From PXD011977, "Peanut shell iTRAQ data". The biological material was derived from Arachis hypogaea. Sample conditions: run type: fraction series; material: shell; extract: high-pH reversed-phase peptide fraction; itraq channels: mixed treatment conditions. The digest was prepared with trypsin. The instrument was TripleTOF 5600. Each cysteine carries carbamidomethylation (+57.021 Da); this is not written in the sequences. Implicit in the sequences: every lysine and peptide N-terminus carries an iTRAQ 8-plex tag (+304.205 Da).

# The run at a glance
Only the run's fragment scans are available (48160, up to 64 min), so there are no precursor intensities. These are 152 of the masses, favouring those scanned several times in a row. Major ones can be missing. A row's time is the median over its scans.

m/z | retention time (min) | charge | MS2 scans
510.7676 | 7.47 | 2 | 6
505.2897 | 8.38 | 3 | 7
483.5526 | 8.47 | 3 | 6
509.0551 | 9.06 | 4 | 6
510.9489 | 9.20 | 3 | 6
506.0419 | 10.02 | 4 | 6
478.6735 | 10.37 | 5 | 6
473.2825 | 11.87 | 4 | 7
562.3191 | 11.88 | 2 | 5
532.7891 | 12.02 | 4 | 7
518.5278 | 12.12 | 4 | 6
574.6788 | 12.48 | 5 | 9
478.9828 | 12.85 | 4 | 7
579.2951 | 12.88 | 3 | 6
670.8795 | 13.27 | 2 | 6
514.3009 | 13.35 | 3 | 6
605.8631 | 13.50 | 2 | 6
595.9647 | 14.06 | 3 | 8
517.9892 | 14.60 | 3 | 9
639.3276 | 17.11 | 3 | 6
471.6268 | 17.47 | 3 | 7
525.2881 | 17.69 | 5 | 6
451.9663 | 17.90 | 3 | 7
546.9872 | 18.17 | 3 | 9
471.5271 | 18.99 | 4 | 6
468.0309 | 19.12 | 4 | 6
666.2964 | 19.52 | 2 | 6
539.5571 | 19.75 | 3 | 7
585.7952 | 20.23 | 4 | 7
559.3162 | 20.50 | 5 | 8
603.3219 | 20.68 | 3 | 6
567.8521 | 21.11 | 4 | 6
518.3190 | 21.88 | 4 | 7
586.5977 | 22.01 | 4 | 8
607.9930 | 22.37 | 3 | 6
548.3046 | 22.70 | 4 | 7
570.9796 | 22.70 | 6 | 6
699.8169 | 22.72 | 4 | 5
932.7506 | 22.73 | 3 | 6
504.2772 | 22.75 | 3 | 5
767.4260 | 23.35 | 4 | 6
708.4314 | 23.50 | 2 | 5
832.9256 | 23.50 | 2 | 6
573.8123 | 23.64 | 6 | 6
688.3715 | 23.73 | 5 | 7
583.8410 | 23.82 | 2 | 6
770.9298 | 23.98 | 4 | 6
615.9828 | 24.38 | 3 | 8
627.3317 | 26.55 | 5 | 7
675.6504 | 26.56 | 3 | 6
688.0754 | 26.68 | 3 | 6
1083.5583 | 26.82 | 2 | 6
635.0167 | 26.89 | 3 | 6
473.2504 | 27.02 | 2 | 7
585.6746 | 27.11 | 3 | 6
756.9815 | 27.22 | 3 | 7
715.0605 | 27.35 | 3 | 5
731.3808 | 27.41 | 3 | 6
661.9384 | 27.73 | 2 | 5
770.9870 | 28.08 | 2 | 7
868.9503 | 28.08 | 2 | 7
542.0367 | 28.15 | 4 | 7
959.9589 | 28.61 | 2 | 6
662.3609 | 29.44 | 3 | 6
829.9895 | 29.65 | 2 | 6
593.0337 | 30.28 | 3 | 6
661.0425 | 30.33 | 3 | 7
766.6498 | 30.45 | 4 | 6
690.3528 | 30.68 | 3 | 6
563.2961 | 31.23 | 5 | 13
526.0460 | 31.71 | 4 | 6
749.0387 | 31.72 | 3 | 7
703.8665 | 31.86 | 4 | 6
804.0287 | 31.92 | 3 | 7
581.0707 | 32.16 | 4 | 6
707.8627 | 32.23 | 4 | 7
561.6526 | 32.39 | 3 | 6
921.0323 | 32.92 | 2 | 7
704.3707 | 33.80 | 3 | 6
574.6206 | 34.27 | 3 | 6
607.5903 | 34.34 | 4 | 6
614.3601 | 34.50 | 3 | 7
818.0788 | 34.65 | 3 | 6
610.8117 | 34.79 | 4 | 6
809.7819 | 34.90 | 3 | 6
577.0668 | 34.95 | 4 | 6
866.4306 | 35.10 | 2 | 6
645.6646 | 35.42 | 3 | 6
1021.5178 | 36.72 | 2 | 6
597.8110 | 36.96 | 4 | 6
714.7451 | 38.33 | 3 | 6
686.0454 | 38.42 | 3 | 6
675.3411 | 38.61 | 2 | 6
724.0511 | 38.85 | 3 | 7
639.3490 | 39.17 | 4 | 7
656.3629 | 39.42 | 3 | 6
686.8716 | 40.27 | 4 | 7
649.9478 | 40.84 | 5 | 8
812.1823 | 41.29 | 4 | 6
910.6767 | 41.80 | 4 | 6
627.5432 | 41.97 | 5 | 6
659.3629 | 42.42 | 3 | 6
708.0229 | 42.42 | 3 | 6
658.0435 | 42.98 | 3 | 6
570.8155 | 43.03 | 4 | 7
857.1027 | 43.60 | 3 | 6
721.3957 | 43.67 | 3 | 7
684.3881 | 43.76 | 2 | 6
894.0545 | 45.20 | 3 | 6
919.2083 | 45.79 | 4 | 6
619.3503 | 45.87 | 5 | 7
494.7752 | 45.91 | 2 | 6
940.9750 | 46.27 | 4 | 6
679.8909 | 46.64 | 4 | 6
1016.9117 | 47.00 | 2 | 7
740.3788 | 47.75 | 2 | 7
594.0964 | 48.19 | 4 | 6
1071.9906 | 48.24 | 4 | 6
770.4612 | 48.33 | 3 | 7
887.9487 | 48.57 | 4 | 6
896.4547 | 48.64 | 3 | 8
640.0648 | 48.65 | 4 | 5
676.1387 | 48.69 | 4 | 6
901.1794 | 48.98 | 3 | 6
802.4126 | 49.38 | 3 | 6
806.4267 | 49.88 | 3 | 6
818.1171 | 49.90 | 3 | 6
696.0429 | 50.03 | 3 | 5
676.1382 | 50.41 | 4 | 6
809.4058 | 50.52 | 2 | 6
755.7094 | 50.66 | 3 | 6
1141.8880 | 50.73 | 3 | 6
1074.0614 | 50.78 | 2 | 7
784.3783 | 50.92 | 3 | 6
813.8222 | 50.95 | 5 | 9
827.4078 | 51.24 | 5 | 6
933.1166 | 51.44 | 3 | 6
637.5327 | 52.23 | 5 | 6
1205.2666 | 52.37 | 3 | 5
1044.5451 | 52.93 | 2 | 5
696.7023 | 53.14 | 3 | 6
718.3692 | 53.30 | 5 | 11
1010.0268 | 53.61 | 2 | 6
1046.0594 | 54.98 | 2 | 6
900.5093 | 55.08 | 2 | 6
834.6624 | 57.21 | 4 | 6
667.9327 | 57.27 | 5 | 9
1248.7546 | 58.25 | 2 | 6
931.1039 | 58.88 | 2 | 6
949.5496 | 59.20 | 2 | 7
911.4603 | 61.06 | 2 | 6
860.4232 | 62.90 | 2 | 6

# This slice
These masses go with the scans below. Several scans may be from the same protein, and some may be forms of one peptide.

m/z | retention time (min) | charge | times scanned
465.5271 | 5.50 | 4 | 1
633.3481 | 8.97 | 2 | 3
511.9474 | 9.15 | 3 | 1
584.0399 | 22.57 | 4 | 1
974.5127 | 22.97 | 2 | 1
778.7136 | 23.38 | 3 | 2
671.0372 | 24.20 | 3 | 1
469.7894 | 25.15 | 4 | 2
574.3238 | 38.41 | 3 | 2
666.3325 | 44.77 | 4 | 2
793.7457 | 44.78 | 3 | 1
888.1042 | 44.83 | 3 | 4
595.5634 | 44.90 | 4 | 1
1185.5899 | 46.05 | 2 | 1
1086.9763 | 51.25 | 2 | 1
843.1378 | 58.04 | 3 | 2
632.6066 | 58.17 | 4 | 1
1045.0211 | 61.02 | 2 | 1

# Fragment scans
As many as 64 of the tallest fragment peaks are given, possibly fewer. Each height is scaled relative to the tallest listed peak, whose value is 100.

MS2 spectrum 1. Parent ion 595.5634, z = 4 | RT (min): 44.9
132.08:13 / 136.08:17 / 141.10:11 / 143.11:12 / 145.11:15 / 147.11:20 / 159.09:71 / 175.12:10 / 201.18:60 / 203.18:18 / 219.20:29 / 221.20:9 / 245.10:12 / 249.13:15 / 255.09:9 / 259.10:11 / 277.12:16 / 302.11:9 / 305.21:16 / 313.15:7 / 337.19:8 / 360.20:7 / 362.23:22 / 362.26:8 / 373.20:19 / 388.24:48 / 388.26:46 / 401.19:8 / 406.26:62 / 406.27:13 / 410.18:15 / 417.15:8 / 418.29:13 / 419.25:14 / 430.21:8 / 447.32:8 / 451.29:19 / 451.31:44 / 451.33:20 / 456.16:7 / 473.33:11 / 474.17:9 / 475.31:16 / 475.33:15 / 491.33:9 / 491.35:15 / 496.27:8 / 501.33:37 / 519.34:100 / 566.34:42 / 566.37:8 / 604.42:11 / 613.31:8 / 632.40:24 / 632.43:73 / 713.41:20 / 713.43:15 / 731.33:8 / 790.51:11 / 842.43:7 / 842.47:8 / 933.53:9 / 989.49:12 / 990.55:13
Assignments:
  451.31 y1 +K
  566.34 y2 +D
  713.41 y3 +F
  406.26 b1 +T
  519.34 b2 +I
  632.43 b3 +I
  933.53 b5 +WN[+0.9840]
  990.55 b6 +G
  501.33 b2-H2O
  491.35 a2
  302.11 internal GPM[+15.9949]
Likeliest peptide: TIIWN[+0.9840]GPM[+15.9949]GVFEFDK
Match confidence: firm, 98%
Protein: Phosphoglycerate kinase (Ahy_B08g090730, A0A444Y0K3)

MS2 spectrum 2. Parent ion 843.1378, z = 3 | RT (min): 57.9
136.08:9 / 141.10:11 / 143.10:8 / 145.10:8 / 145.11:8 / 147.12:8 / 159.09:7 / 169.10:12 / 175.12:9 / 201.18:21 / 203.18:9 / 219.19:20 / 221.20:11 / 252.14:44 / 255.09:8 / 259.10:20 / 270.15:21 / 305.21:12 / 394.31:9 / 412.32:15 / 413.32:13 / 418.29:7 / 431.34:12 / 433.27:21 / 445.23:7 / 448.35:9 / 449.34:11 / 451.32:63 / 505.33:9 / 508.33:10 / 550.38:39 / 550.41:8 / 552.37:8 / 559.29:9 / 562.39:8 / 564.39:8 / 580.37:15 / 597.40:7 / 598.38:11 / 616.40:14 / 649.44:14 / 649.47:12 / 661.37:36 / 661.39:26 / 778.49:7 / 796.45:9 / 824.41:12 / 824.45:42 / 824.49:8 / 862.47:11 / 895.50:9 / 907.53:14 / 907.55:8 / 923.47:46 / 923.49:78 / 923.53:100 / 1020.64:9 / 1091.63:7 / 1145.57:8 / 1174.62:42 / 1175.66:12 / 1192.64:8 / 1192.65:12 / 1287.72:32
Assignments:
  451.32 y1 +K
  550.38 y2 +V
  649.47 y3 +V
  778.49 y4 +E
  907.55 y5 +E
  1020.64 y6 +L
  661.37 y15+++
  433.27 b1 +Q
  661.39 b3 +LD
  824.45 b4 +Y
  923.53 b5 +V
  1192.65 b8 +PAT
  1174.62 b8-H2O
  1287.72 b9-H2O
  796.45 a4
  252.14 internal PAT-H2O
  270.15 internal PAT
  136.08 immonium Y
  305.21 cleaved tag
Likeliest peptide: QLDYVPATIMALEEVVK
Match confidence: firm, 99%
Protein: (S)-2-hydroxy-acid oxidase (Ahy_B03g061888, A0A444ZSC4)

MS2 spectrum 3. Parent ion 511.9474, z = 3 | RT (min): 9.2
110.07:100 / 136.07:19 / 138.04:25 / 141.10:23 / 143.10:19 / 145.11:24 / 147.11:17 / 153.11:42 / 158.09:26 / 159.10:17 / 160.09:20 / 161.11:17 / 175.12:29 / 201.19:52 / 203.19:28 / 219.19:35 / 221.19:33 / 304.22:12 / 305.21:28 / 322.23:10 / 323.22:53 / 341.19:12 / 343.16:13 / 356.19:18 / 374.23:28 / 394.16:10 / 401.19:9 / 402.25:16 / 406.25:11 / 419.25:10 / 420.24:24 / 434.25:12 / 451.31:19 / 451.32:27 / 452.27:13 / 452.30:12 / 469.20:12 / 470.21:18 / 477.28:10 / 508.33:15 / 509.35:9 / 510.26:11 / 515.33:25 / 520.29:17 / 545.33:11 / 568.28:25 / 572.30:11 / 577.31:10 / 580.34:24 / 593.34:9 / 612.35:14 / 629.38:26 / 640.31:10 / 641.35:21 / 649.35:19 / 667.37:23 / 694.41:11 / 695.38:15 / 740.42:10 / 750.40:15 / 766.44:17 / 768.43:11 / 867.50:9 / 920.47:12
Assignments:
  175.12 y1 +R
  402.25 y3 +QV
  515.33 y4 +I
  629.38 y5 +N
  766.44 y6 +H
  867.50 y7 +T
  434.25 y7++
  452.27 b1 +F
  580.34 b2 +Q
  667.37 b3 +S
  768.43 b4 +T
  510.26 b6++ +HN
  158.09 y1-NH3
  612.35 y5-NH3
  649.35 b3-H2O
  750.40 b4-H2O
  110.07 immonium H
Likeliest peptide: FQSTHNIQVR
Match confidence: firm, 99%
Protein: Pyruvate kinase (DS421_19g676130, A0A6B9VHT6)

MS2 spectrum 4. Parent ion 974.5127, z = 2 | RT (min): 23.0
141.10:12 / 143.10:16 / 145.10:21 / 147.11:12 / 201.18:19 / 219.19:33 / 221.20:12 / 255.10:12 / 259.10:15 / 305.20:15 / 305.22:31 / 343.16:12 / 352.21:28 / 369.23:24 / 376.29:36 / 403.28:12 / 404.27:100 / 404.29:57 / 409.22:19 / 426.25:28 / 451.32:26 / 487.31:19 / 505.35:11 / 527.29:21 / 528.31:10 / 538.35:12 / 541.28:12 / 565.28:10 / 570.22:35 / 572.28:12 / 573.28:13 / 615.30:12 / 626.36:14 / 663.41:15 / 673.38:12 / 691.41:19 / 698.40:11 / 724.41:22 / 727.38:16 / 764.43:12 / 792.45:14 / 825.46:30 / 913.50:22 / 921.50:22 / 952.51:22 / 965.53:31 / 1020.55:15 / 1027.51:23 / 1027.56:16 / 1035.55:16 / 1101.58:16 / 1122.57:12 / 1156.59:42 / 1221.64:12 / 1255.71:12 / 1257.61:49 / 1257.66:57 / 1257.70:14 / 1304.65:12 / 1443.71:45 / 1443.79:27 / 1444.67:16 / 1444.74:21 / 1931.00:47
Assignments:
  369.23 y3 +PPR
  426.25 y4 +G
  527.29 y5 +T
  626.36 y6 +V
  913.50 y9 +SVT
  1027.56 y10 +N
  1156.59 y11 +E
  1257.66 y12 +T
  1443.71 y13 +W
  404.29 b1 +V
  691.41 b3 +TW
  792.45 b4 +T
  921.50 b5 +E
  1035.55 b6 +N
  1122.57 b7 +S
  1221.64 b8 +V
  409.22 y4-NH3
  487.31 b2-H2O
  376.29 a1
  663.41 a3
  965.53 parent-H2O++
Likeliest peptide: VTWTENSVTVTGPPR
Match confidence: firm, 99%
Protein: 3-phosphoshikimate 1-carboxyvinyltransferase (Ahy_A02g006334, A0A445E9D3)

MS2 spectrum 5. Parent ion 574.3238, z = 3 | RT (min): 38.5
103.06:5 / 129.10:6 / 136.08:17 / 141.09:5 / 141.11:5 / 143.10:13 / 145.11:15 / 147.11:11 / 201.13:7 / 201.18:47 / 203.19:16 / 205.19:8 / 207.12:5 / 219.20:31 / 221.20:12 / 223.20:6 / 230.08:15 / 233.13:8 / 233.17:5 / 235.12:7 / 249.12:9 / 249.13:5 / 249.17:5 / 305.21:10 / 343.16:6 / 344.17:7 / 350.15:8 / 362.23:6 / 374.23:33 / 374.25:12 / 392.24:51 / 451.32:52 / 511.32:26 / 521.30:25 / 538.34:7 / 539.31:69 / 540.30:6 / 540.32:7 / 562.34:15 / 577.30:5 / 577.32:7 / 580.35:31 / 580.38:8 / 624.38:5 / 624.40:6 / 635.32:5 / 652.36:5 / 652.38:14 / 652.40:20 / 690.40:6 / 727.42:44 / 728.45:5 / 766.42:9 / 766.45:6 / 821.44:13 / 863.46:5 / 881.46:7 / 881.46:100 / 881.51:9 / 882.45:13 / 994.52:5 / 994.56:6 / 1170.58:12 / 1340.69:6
Assignments:
  451.32 y1 +K
  580.35 y2 +E
  766.45 y4 +VS
  994.56 y6 +ID
  539.31 b2 +FS
  562.34 y2-H2O
  863.46 y5-H2O
  521.30 b2-H2O
  511.32 a2
Likeliest peptide: FSSTIDVSEK
Match confidence: fair, 75%
Protein: BTB/POZ domain-containing protein (Ahy_A03g015478, A0A445E0G5), if the peptide is right
Probably mixed in: GTNLMPHDVAEAALYLGSDASK (5+), giving y2 538.34, b3 577.32, b4 690.40, b5 821.44, b8 1170.58, b10 1340.69

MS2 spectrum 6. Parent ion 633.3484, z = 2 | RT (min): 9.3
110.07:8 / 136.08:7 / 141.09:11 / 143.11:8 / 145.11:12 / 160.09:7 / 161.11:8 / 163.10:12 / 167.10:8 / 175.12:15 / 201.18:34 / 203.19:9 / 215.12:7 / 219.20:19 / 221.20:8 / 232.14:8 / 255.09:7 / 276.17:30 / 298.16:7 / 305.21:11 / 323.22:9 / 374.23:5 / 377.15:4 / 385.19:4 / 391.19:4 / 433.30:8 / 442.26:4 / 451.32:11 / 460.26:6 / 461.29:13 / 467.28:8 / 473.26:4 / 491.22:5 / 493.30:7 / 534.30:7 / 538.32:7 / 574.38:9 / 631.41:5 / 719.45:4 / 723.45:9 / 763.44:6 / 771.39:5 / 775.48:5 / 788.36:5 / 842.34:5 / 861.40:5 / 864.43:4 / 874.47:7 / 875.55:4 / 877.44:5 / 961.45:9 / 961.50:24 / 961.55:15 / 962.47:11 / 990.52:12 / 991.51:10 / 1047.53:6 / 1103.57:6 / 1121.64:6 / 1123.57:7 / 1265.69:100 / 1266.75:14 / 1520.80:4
Assignments:
  175.12 y1 +R
  276.17 y2 +T
  391.19 y3 +D
  461.29 b2 +GV
  574.38 b3 +L
  990.52 b7
  788.36 y7-NH3
  433.30 a2
  1265.69 parent
  305.21 cleaved tag
Likeliest peptide: GVLTAEDTR
Match confidence: good, 90%
Protein: (S)-2-hydroxy-acid oxidase (Ahy_B03g061888, A0A444ZSC4)

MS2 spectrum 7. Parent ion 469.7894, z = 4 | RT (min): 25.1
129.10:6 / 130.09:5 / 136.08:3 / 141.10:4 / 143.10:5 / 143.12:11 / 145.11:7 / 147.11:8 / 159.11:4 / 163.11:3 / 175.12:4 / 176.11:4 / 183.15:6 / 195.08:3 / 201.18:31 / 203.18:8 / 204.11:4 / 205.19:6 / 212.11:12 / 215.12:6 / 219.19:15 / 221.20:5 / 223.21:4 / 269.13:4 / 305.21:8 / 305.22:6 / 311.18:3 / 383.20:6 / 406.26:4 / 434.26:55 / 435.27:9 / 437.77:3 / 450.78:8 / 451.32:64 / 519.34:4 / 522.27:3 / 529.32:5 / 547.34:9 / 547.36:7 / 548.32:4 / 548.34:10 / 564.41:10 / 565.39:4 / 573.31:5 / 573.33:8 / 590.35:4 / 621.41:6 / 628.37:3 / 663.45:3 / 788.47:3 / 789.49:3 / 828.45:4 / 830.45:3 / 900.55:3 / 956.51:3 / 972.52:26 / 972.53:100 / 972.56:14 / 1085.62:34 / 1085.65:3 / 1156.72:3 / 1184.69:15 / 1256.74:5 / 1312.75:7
Assignments:
  451.32 y1 +K
  564.41 y2 +L
  621.41 y3 +G
  434.26 b1 +E
  590.35 b2 +R
  972.53 b6
  1085.62 b7 +L
  1184.69 b8 +V
  628.37 b9++ +A
  1312.75 b10 +G
  573.33 b2-NH3
  406.26 a1
  305.21 cleaved tag
Likeliest peptide: ERPIGDLVAGLK
Match confidence: firm, 99%
Protein: 3-phosphoshikimate 1-carboxyvinyltransferase (Ahy_A02g006334, A0A445E9D3)

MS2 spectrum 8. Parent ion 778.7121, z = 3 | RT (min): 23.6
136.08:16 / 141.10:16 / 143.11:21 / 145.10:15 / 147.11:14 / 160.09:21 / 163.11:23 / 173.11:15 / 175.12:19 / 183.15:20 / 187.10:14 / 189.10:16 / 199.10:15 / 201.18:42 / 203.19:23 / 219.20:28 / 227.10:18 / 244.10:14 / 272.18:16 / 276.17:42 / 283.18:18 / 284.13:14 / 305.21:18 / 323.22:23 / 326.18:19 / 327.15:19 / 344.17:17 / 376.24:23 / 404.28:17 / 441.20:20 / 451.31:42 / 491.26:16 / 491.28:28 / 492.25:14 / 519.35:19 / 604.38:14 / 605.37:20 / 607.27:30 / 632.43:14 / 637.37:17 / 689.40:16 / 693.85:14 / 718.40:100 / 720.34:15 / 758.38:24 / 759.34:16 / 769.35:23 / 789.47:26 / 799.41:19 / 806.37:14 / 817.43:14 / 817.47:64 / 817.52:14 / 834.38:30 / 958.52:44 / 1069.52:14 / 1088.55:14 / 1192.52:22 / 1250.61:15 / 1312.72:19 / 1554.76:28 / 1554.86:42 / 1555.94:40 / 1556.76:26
Assignments:
  276.17 y2 +TR
  607.27 y5 +TDD
  1192.52 y10
  759.34 y13++ +PLD
  376.24 b1 +A
  491.28 b2 +D
  718.40 b4 +LN
  817.47 b5 +V
  187.10 y3-H2O++
  789.47 a5
  441.20 internal PLDD
Likeliest peptide: ADLNVPLDDNQN[+0.9840]ITDDTR
Match confidence: speculative, 25%
Alternative assignments: ADLNVPLDDN[+0.9840]QNITDDTR (speculative, 20%); ADLNVPLDDNQ[+0.9840]NITDDTR (speculative, 10%)
Localization is not certain.
Protein: Phosphoglycerate kinase (Ahy_B08g090730, A0A444Y0K3), if the peptide is right

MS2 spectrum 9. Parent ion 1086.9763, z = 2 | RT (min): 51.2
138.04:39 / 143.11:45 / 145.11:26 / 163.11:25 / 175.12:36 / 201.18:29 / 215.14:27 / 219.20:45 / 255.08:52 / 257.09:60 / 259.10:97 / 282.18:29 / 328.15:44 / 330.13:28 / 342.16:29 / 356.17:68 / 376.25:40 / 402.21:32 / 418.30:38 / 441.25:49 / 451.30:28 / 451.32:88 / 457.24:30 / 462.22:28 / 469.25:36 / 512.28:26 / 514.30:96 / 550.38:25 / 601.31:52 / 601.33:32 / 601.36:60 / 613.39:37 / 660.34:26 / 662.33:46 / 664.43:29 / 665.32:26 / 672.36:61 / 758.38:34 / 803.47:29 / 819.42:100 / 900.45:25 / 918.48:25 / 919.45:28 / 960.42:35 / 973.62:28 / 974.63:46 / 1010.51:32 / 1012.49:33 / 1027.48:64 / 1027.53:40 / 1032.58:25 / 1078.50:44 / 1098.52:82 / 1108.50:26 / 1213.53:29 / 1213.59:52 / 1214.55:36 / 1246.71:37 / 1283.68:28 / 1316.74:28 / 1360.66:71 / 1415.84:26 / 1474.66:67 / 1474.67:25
Assignments: nothing assigned
Likeliest peptide: unknown

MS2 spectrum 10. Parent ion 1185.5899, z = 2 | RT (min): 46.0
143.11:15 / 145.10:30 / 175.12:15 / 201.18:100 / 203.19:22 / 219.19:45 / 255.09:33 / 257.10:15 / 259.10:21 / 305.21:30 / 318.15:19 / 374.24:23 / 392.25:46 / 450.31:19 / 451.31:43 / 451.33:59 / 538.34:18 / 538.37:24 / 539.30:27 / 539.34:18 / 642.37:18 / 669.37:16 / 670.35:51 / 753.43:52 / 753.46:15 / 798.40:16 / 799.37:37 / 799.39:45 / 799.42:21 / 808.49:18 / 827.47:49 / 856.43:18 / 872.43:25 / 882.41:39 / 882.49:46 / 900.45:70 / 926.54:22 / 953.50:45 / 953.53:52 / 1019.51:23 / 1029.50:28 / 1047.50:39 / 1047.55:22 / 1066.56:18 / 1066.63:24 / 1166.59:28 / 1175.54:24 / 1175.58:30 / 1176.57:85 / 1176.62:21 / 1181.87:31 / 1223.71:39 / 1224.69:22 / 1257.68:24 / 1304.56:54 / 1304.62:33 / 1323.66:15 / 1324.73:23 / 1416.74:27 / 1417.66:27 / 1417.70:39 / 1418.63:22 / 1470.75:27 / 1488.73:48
Assignments:
  451.33 y1 +K
  753.43 y4 +SQS
  882.49 y5 +E
  953.53 y6 +A
  1470.75 y10
  392.25 b1 +S
  539.30 b2 +F
  670.35 b3 +M
  799.39 b4 +E
  900.45 b5 +T
  1047.50 b6 +F
  1175.58 b7 +Q
  1304.62 b8 +E
  1417.70 b9 +I
  1488.73 b10 +A
  1029.50 b6-H2O
  642.37 a3
  1019.51 a6
  1176.62 parent-H2O++
  305.21 cleaved tag
Likeliest peptide: SFMETFQEIAESQSK
Match confidence: firm, 99%
Protein: RanBD1 domain-containing protein (Ahy_B05g073779, A0A444YWY8)

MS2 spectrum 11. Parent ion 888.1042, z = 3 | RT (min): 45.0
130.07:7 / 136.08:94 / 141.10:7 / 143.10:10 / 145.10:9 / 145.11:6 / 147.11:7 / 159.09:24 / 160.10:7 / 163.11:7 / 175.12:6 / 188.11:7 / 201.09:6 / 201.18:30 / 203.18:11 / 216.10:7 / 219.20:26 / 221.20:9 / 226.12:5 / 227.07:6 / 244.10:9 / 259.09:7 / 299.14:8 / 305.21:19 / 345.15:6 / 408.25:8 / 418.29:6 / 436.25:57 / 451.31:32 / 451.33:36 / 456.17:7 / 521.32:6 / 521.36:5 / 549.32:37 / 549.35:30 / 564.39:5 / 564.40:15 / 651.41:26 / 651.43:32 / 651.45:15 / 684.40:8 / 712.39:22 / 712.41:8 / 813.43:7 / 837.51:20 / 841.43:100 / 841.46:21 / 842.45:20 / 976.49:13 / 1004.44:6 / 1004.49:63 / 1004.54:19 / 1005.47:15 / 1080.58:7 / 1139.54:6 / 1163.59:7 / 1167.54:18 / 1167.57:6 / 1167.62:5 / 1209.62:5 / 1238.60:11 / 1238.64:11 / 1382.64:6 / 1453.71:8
Assignments:
  451.31 y1 +K
  564.40 y2 +L
  651.43 y3 +S
  837.51 y4 +W
  1080.58 y6 +DQ
  1209.62 y7 +E
  436.25 b1 +M
  712.41 b3 +IY
  841.43 b4 +E
  1004.49 b5 +Y
  1167.57 b6 +Y
  1238.60 b7 +A
  1382.64 b9 +SG
  1453.71 b10 +A
  408.25 a1
  684.40 a3
  216.10 internal ASG
  456.17 internal YEY
  136.08 immonium Y
  159.09 immonium W
Likeliest peptide: MIYEYYASGAEDQWSLK
Match confidence: firm, 99%
Protein: (S)-2-hydroxy-acid oxidase (Ahy_B03g061888, A0A444ZSC4)

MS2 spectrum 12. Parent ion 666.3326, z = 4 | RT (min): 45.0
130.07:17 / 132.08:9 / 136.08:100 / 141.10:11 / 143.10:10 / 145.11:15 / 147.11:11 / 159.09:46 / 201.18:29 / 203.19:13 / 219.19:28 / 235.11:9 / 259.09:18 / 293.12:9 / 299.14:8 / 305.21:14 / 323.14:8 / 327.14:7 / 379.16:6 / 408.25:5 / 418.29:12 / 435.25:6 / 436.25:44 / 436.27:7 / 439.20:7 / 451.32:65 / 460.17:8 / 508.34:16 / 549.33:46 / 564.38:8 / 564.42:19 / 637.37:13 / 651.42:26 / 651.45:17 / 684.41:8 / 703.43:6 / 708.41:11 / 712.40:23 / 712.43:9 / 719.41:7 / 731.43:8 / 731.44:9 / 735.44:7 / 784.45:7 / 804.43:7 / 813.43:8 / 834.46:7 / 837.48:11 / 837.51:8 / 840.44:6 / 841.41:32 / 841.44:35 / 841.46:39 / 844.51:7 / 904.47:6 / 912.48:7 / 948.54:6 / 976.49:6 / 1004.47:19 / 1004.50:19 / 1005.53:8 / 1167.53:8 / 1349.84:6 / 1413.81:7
The same neutral mass as scan 11, in a different charge state and at about the same time. Shared peaks include that scan's b1, b3, b4, b5, y1, y3 and y4.
Assignments:
  451.32 y1 +K
  651.42 y3 +SL
  837.51 y4 +W
  436.25 b1 +M
  549.33 b2 +I
  712.40 b3 +Y
  841.44 b4 +E
  1004.50 b5 +Y
  948.54 y5-NH3
  408.25 a1
  684.41 a3
  136.08 immonium Y
  159.09 immonium W
  305.21 cleaved tag
Likeliest peptide: MIYEYYASGAEDQWSLK
Match confidence: firm, 99%
Protein: (S)-2-hydroxy-acid oxidase (Ahy_B03g061888, A0A444ZSC4)

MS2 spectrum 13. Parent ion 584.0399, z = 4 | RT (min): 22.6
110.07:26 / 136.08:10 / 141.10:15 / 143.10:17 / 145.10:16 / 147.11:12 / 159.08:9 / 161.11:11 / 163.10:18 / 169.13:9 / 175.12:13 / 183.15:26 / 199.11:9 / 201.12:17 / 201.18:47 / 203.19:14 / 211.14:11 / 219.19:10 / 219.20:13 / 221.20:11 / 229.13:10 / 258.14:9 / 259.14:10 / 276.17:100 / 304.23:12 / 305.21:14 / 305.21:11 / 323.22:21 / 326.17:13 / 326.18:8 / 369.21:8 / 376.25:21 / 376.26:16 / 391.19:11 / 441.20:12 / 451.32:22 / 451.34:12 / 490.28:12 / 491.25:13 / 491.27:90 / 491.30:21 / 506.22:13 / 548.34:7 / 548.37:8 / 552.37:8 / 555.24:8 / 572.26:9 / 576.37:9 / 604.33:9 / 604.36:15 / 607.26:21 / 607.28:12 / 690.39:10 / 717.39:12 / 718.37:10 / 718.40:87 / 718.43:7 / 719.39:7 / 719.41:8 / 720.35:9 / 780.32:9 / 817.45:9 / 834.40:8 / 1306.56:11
Assignments:
  175.12 y1 +R
  276.17 y2 +T
  391.19 y3 +D
  506.22 y4 +D
  607.26 y5 +T
  720.35 y6 +I
  834.40 y7 +N
  1306.56 y11
  376.25 b1 +A
  491.27 b2 +D
  604.36 b3 +L
  718.40 b4 +N
  259.14 y2-NH3
  576.37 a3
  555.24 internal PLDDN
  305.21 cleaved tag
Likeliest peptide: ADLNVPLDDNQNITDDTR
Match confidence: firm, 99%
Protein: Phosphoglycerate kinase (Ahy_B08g090730, A0A444Y0K3)

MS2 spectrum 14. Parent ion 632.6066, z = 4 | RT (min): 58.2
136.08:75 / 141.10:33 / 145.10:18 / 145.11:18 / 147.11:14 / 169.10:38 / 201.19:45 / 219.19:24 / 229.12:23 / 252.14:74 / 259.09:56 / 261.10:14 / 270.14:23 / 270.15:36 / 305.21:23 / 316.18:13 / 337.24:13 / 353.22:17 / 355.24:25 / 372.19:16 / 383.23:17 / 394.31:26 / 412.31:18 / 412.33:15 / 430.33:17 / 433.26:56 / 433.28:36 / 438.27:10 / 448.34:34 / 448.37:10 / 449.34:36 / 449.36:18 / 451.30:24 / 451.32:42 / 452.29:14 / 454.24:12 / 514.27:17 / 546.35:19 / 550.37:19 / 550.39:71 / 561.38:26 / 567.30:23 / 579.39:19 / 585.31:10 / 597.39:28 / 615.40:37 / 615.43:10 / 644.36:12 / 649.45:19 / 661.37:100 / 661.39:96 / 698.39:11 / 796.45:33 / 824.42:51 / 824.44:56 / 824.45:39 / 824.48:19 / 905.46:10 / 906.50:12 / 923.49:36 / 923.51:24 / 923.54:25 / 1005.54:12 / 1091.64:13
Same neutral mass as scan 2, in a different charge state and at about the same time. The peaks in common include that scan's b1, b3, b4, b5, y1 and y2.
Assignments:
  451.32 y1 +K
  550.39 y2 +V
  649.45 y3 +V
  1091.64 y7
  433.26 b1 +Q
  546.35 b2 +L
  661.39 b3 +D
  824.44 b4 +Y
  923.51 b5 +V
  644.36 b3-NH3
  906.50 b5-NH3
  270.14 internal PAT
  383.23 internal PATI
  136.08 immonium Y
  305.21 cleaved tag
Likeliest peptide: QLDYVPATIMALEEVVK
Match confidence: firm, 99%
Protein: (S)-2-hydroxy-acid oxidase (Ahy_B03g061888, A0A444ZSC4)

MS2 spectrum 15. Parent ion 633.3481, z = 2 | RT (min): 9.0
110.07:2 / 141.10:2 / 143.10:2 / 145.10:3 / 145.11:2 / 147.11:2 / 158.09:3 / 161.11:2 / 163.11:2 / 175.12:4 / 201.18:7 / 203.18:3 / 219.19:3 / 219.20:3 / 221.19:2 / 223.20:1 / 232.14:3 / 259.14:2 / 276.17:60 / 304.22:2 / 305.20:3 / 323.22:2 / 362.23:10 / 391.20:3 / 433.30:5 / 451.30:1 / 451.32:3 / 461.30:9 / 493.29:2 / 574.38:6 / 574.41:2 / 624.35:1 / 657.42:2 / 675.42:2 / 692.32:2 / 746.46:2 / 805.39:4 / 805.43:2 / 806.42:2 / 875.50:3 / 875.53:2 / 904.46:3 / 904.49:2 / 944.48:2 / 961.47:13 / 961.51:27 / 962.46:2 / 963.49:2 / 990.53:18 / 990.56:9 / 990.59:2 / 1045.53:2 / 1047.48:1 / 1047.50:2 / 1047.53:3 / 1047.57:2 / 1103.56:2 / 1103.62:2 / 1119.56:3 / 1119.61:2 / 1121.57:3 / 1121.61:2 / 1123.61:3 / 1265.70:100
Same precursor as scan 6 and at about the same time. Recurring here: that scan's b2, b3, b7, y1 and y2.
Assignments:
  175.12 y1 +R
  276.17 y2 +T
  391.20 y3 +D
  692.32 y6 +TAE
  805.39 y7 +L
  904.46 y8 +V
  362.23 b1 +G
  461.30 b2 +V
  574.38 b3 +L
  746.46 b5 +TA
  875.50 b6 +E
  990.53 b7 +D
  158.09 y1-NH3
  259.14 y2-NH3
  657.42 b4-H2O
  433.30 a2
  624.35 parent-H2O++
  1265.70 parent
Likeliest peptide: GVLTAEDTR
Match confidence: firm, 99%
Protein: (S)-2-hydroxy-acid oxidase (Ahy_B03g061888, A0A444ZSC4)

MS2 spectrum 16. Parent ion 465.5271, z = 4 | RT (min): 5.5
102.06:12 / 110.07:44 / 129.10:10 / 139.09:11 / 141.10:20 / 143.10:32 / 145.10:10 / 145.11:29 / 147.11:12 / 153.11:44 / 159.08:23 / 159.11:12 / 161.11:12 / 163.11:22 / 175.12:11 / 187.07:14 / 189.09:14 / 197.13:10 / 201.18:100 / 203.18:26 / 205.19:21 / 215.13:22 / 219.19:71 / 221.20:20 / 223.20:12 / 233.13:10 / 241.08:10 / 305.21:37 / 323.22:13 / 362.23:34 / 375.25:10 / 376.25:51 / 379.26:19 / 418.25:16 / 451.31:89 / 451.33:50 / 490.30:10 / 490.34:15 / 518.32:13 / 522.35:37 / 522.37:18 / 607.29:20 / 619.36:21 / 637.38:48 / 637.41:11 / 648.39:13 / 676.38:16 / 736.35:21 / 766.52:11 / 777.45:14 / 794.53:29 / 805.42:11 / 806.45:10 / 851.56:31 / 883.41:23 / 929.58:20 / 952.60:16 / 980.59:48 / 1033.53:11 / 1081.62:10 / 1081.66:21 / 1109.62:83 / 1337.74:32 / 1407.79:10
Assignments:
  451.31 y1 +K
  522.35 y2 +A
  637.38 y3 +D
  362.23 b1 +G
  794.53 b2 +K
  851.56 b3 +G
  980.59 b4 +E
  1109.62 b5 +E
  1337.74 b7 +LD
  619.36 y3-H2O
  102.06 immonium E
  305.21 cleaved tag
Likeliest peptide: GKGEELDAK
Match confidence: firm, 99%
Protein: MICOS complex subunit (Ahy_A03g015862, A0A445E1H0)

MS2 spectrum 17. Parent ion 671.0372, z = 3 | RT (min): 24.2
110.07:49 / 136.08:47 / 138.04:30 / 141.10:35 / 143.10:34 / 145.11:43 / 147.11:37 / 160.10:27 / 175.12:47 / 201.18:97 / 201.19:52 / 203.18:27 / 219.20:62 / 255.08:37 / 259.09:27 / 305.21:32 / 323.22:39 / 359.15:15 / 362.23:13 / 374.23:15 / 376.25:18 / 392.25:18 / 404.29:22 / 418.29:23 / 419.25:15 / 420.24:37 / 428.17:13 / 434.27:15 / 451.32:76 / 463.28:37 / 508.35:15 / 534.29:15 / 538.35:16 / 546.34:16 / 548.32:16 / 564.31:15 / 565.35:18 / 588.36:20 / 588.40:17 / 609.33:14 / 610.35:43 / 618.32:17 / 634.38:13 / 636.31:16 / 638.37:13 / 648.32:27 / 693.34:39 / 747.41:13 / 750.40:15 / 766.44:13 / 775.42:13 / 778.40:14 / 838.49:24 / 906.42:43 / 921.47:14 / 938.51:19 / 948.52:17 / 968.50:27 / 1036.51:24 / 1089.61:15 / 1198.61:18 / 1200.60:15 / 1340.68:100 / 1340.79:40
Assignments:
  451.32 y1 +K
  392.25 b1 +S
  463.28 b2 +A
  610.35 b3 +F
  968.50 b6 +TQE
  110.07 immonium H
  305.21 cleaved tag
Likeliest peptide: SAFTQEVAVWHK
Match confidence: good, 90%
Protein: non-specific serine/threonine protein kinase (Ahy_B05g076096, A0A444Z2L7)

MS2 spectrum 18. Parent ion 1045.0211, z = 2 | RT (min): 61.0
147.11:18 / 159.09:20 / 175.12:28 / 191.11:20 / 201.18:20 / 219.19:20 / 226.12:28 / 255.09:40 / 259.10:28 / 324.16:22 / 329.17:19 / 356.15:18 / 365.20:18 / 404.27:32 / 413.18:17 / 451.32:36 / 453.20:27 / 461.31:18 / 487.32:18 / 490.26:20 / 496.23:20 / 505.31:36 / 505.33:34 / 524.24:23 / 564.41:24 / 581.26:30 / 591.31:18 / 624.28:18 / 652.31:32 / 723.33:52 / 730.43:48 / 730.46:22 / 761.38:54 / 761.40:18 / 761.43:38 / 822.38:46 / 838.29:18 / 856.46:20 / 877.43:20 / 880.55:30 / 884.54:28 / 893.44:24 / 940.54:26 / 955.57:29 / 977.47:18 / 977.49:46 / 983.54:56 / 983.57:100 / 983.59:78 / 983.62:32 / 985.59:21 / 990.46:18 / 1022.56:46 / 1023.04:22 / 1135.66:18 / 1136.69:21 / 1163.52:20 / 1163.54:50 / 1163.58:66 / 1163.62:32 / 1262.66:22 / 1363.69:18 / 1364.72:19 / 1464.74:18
Assignments: nothing assigned
Likeliest peptide: unassigned

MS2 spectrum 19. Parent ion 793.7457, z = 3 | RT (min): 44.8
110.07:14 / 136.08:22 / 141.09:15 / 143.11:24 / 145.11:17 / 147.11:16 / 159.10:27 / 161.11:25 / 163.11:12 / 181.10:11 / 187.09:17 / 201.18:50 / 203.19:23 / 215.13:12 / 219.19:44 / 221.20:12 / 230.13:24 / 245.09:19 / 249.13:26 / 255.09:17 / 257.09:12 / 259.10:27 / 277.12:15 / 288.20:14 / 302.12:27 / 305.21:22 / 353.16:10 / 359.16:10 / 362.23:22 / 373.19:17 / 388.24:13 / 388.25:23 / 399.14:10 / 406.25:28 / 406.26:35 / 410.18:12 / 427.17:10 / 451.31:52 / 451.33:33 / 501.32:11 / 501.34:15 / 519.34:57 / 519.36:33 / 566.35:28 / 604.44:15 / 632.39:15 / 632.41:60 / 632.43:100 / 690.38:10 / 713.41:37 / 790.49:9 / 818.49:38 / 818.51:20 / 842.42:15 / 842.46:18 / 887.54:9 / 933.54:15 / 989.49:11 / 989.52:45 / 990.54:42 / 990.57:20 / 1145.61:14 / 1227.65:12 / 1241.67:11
Same neutral mass as scan 1, at another charge and at about the same time. Recurring here: that scan's b1, b2, b3, b5, b6, y1, y2 and y3.
Assignments:
  451.31 y1 +K
  566.35 y2 +D
  713.41 y3 +F
  842.46 y4 +E
  989.52 y5 +F
  1145.61 y7 +GV
  406.26 b1 +T
  519.34 b2 +I
  632.43 b3 +I
  818.51 b4 +W
  933.54 b5 +N[+0.9840]
  990.54 b6 +G
  501.34 b2-H2O
  604.44 a3
  302.12 internal GPM[+15.9949]
  305.21 cleaved tag
Likeliest peptide: TIIWN[+0.9840]GPM[+15.9949]GVFEFDK
Match confidence: firm, 98%
Protein: Phosphoglycerate kinase (Ahy_B08g090730, A0A444Y0K3)

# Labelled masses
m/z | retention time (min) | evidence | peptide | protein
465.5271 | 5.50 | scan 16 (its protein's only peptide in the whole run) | GKGEELDAK | MICOS complex subunit (A0A445E1H0) (rests on one peptide)
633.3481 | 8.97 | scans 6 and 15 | GVLTAEDTR | (S)-2-hydroxy-acid oxidase (A0A444ZSC4)
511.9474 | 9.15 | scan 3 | FQSTHNIQVR | Pyruvate kinase (A0A6B9VHT6)
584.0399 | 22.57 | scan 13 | ADLNVPLDDNQNITDDTR | Phosphoglycerate kinase (A0A444Y0K3)
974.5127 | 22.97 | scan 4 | VTWTENSVTVTGPPR | 3-phosphoshikimate 1-carboxyvinyltransferase (A0A445E9D3)
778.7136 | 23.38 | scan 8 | ADLNVPLDDNQN[+0.9840]ITDDTR (only a guess) | Phosphoglycerate kinase (A0A444Y0K3), if the peptide is right
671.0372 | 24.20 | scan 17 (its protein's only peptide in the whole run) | SAFTQEVAVWHK | non-specific serine/threonine protein kinase (A0A444Z2L7) (rests on one peptide)
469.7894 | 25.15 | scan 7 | ERPIGDLVAGLK | 3-phosphoshikimate 1-carboxyvinyltransferase (A0A445E9D3)
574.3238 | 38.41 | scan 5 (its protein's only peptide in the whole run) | FSSTIDVSEK (uncertain) | BTB/POZ domain-containing protein (A0A445E0G5), if the peptide is right (rests on one peptide)
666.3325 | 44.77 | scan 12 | MIYEYYASGAEDQWSLK | (S)-2-hydroxy-acid oxidase (A0A444ZSC4)
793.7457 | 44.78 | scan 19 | TIIWN[+0.9840]GPM[+15.9949]GVFEFDK | Phosphoglycerate kinase (A0A444Y0K3)
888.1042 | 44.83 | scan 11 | MIYEYYASGAEDQWSLK | (S)-2-hydroxy-acid oxidase (A0A444ZSC4)
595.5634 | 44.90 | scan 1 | TIIWN[+0.9840]GPM[+15.9949]GVFEFDK | Phosphoglycerate kinase (A0A444Y0K3)
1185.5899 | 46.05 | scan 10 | SFMETFQEIAESQSK | RanBD1 domain-containing protein (A0A444YWY8)
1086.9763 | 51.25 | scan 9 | unlabelled | -
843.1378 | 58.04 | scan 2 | QLDYVPATIMALEEVVK | (S)-2-hydroxy-acid oxidase (A0A444ZSC4)
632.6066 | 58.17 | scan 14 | QLDYVPATIMALEEVVK | (S)-2-hydroxy-acid oxidase (A0A444ZSC4)
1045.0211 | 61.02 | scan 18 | unlabelled | -

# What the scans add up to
- Scans 1, 13 and 19: 2 peptides of Phosphoglycerate kinase (Ahy_B08g090730, A0A444Y0K3). These scans cover residues 106-123 and 399-413 of its 488 residues. Scan 8 may belong here too.
- Scans 2, 6, 11, 12, 14 and 15: 3 peptides of (S)-2-hydroxy-acid oxidase (Ahy_B03g061888, A0A444ZSC4). These scans cover residues 110-126, 321-329 and 348-364 of its 457 residues.
- Scans 4 and 7: 2 peptides of 3-phosphoshikimate 1-carboxyvinyltransferase (Ahy_A02g006334, A0A445E9D3). These scans cover residues 212-223 and 379-393 of its 526 residues.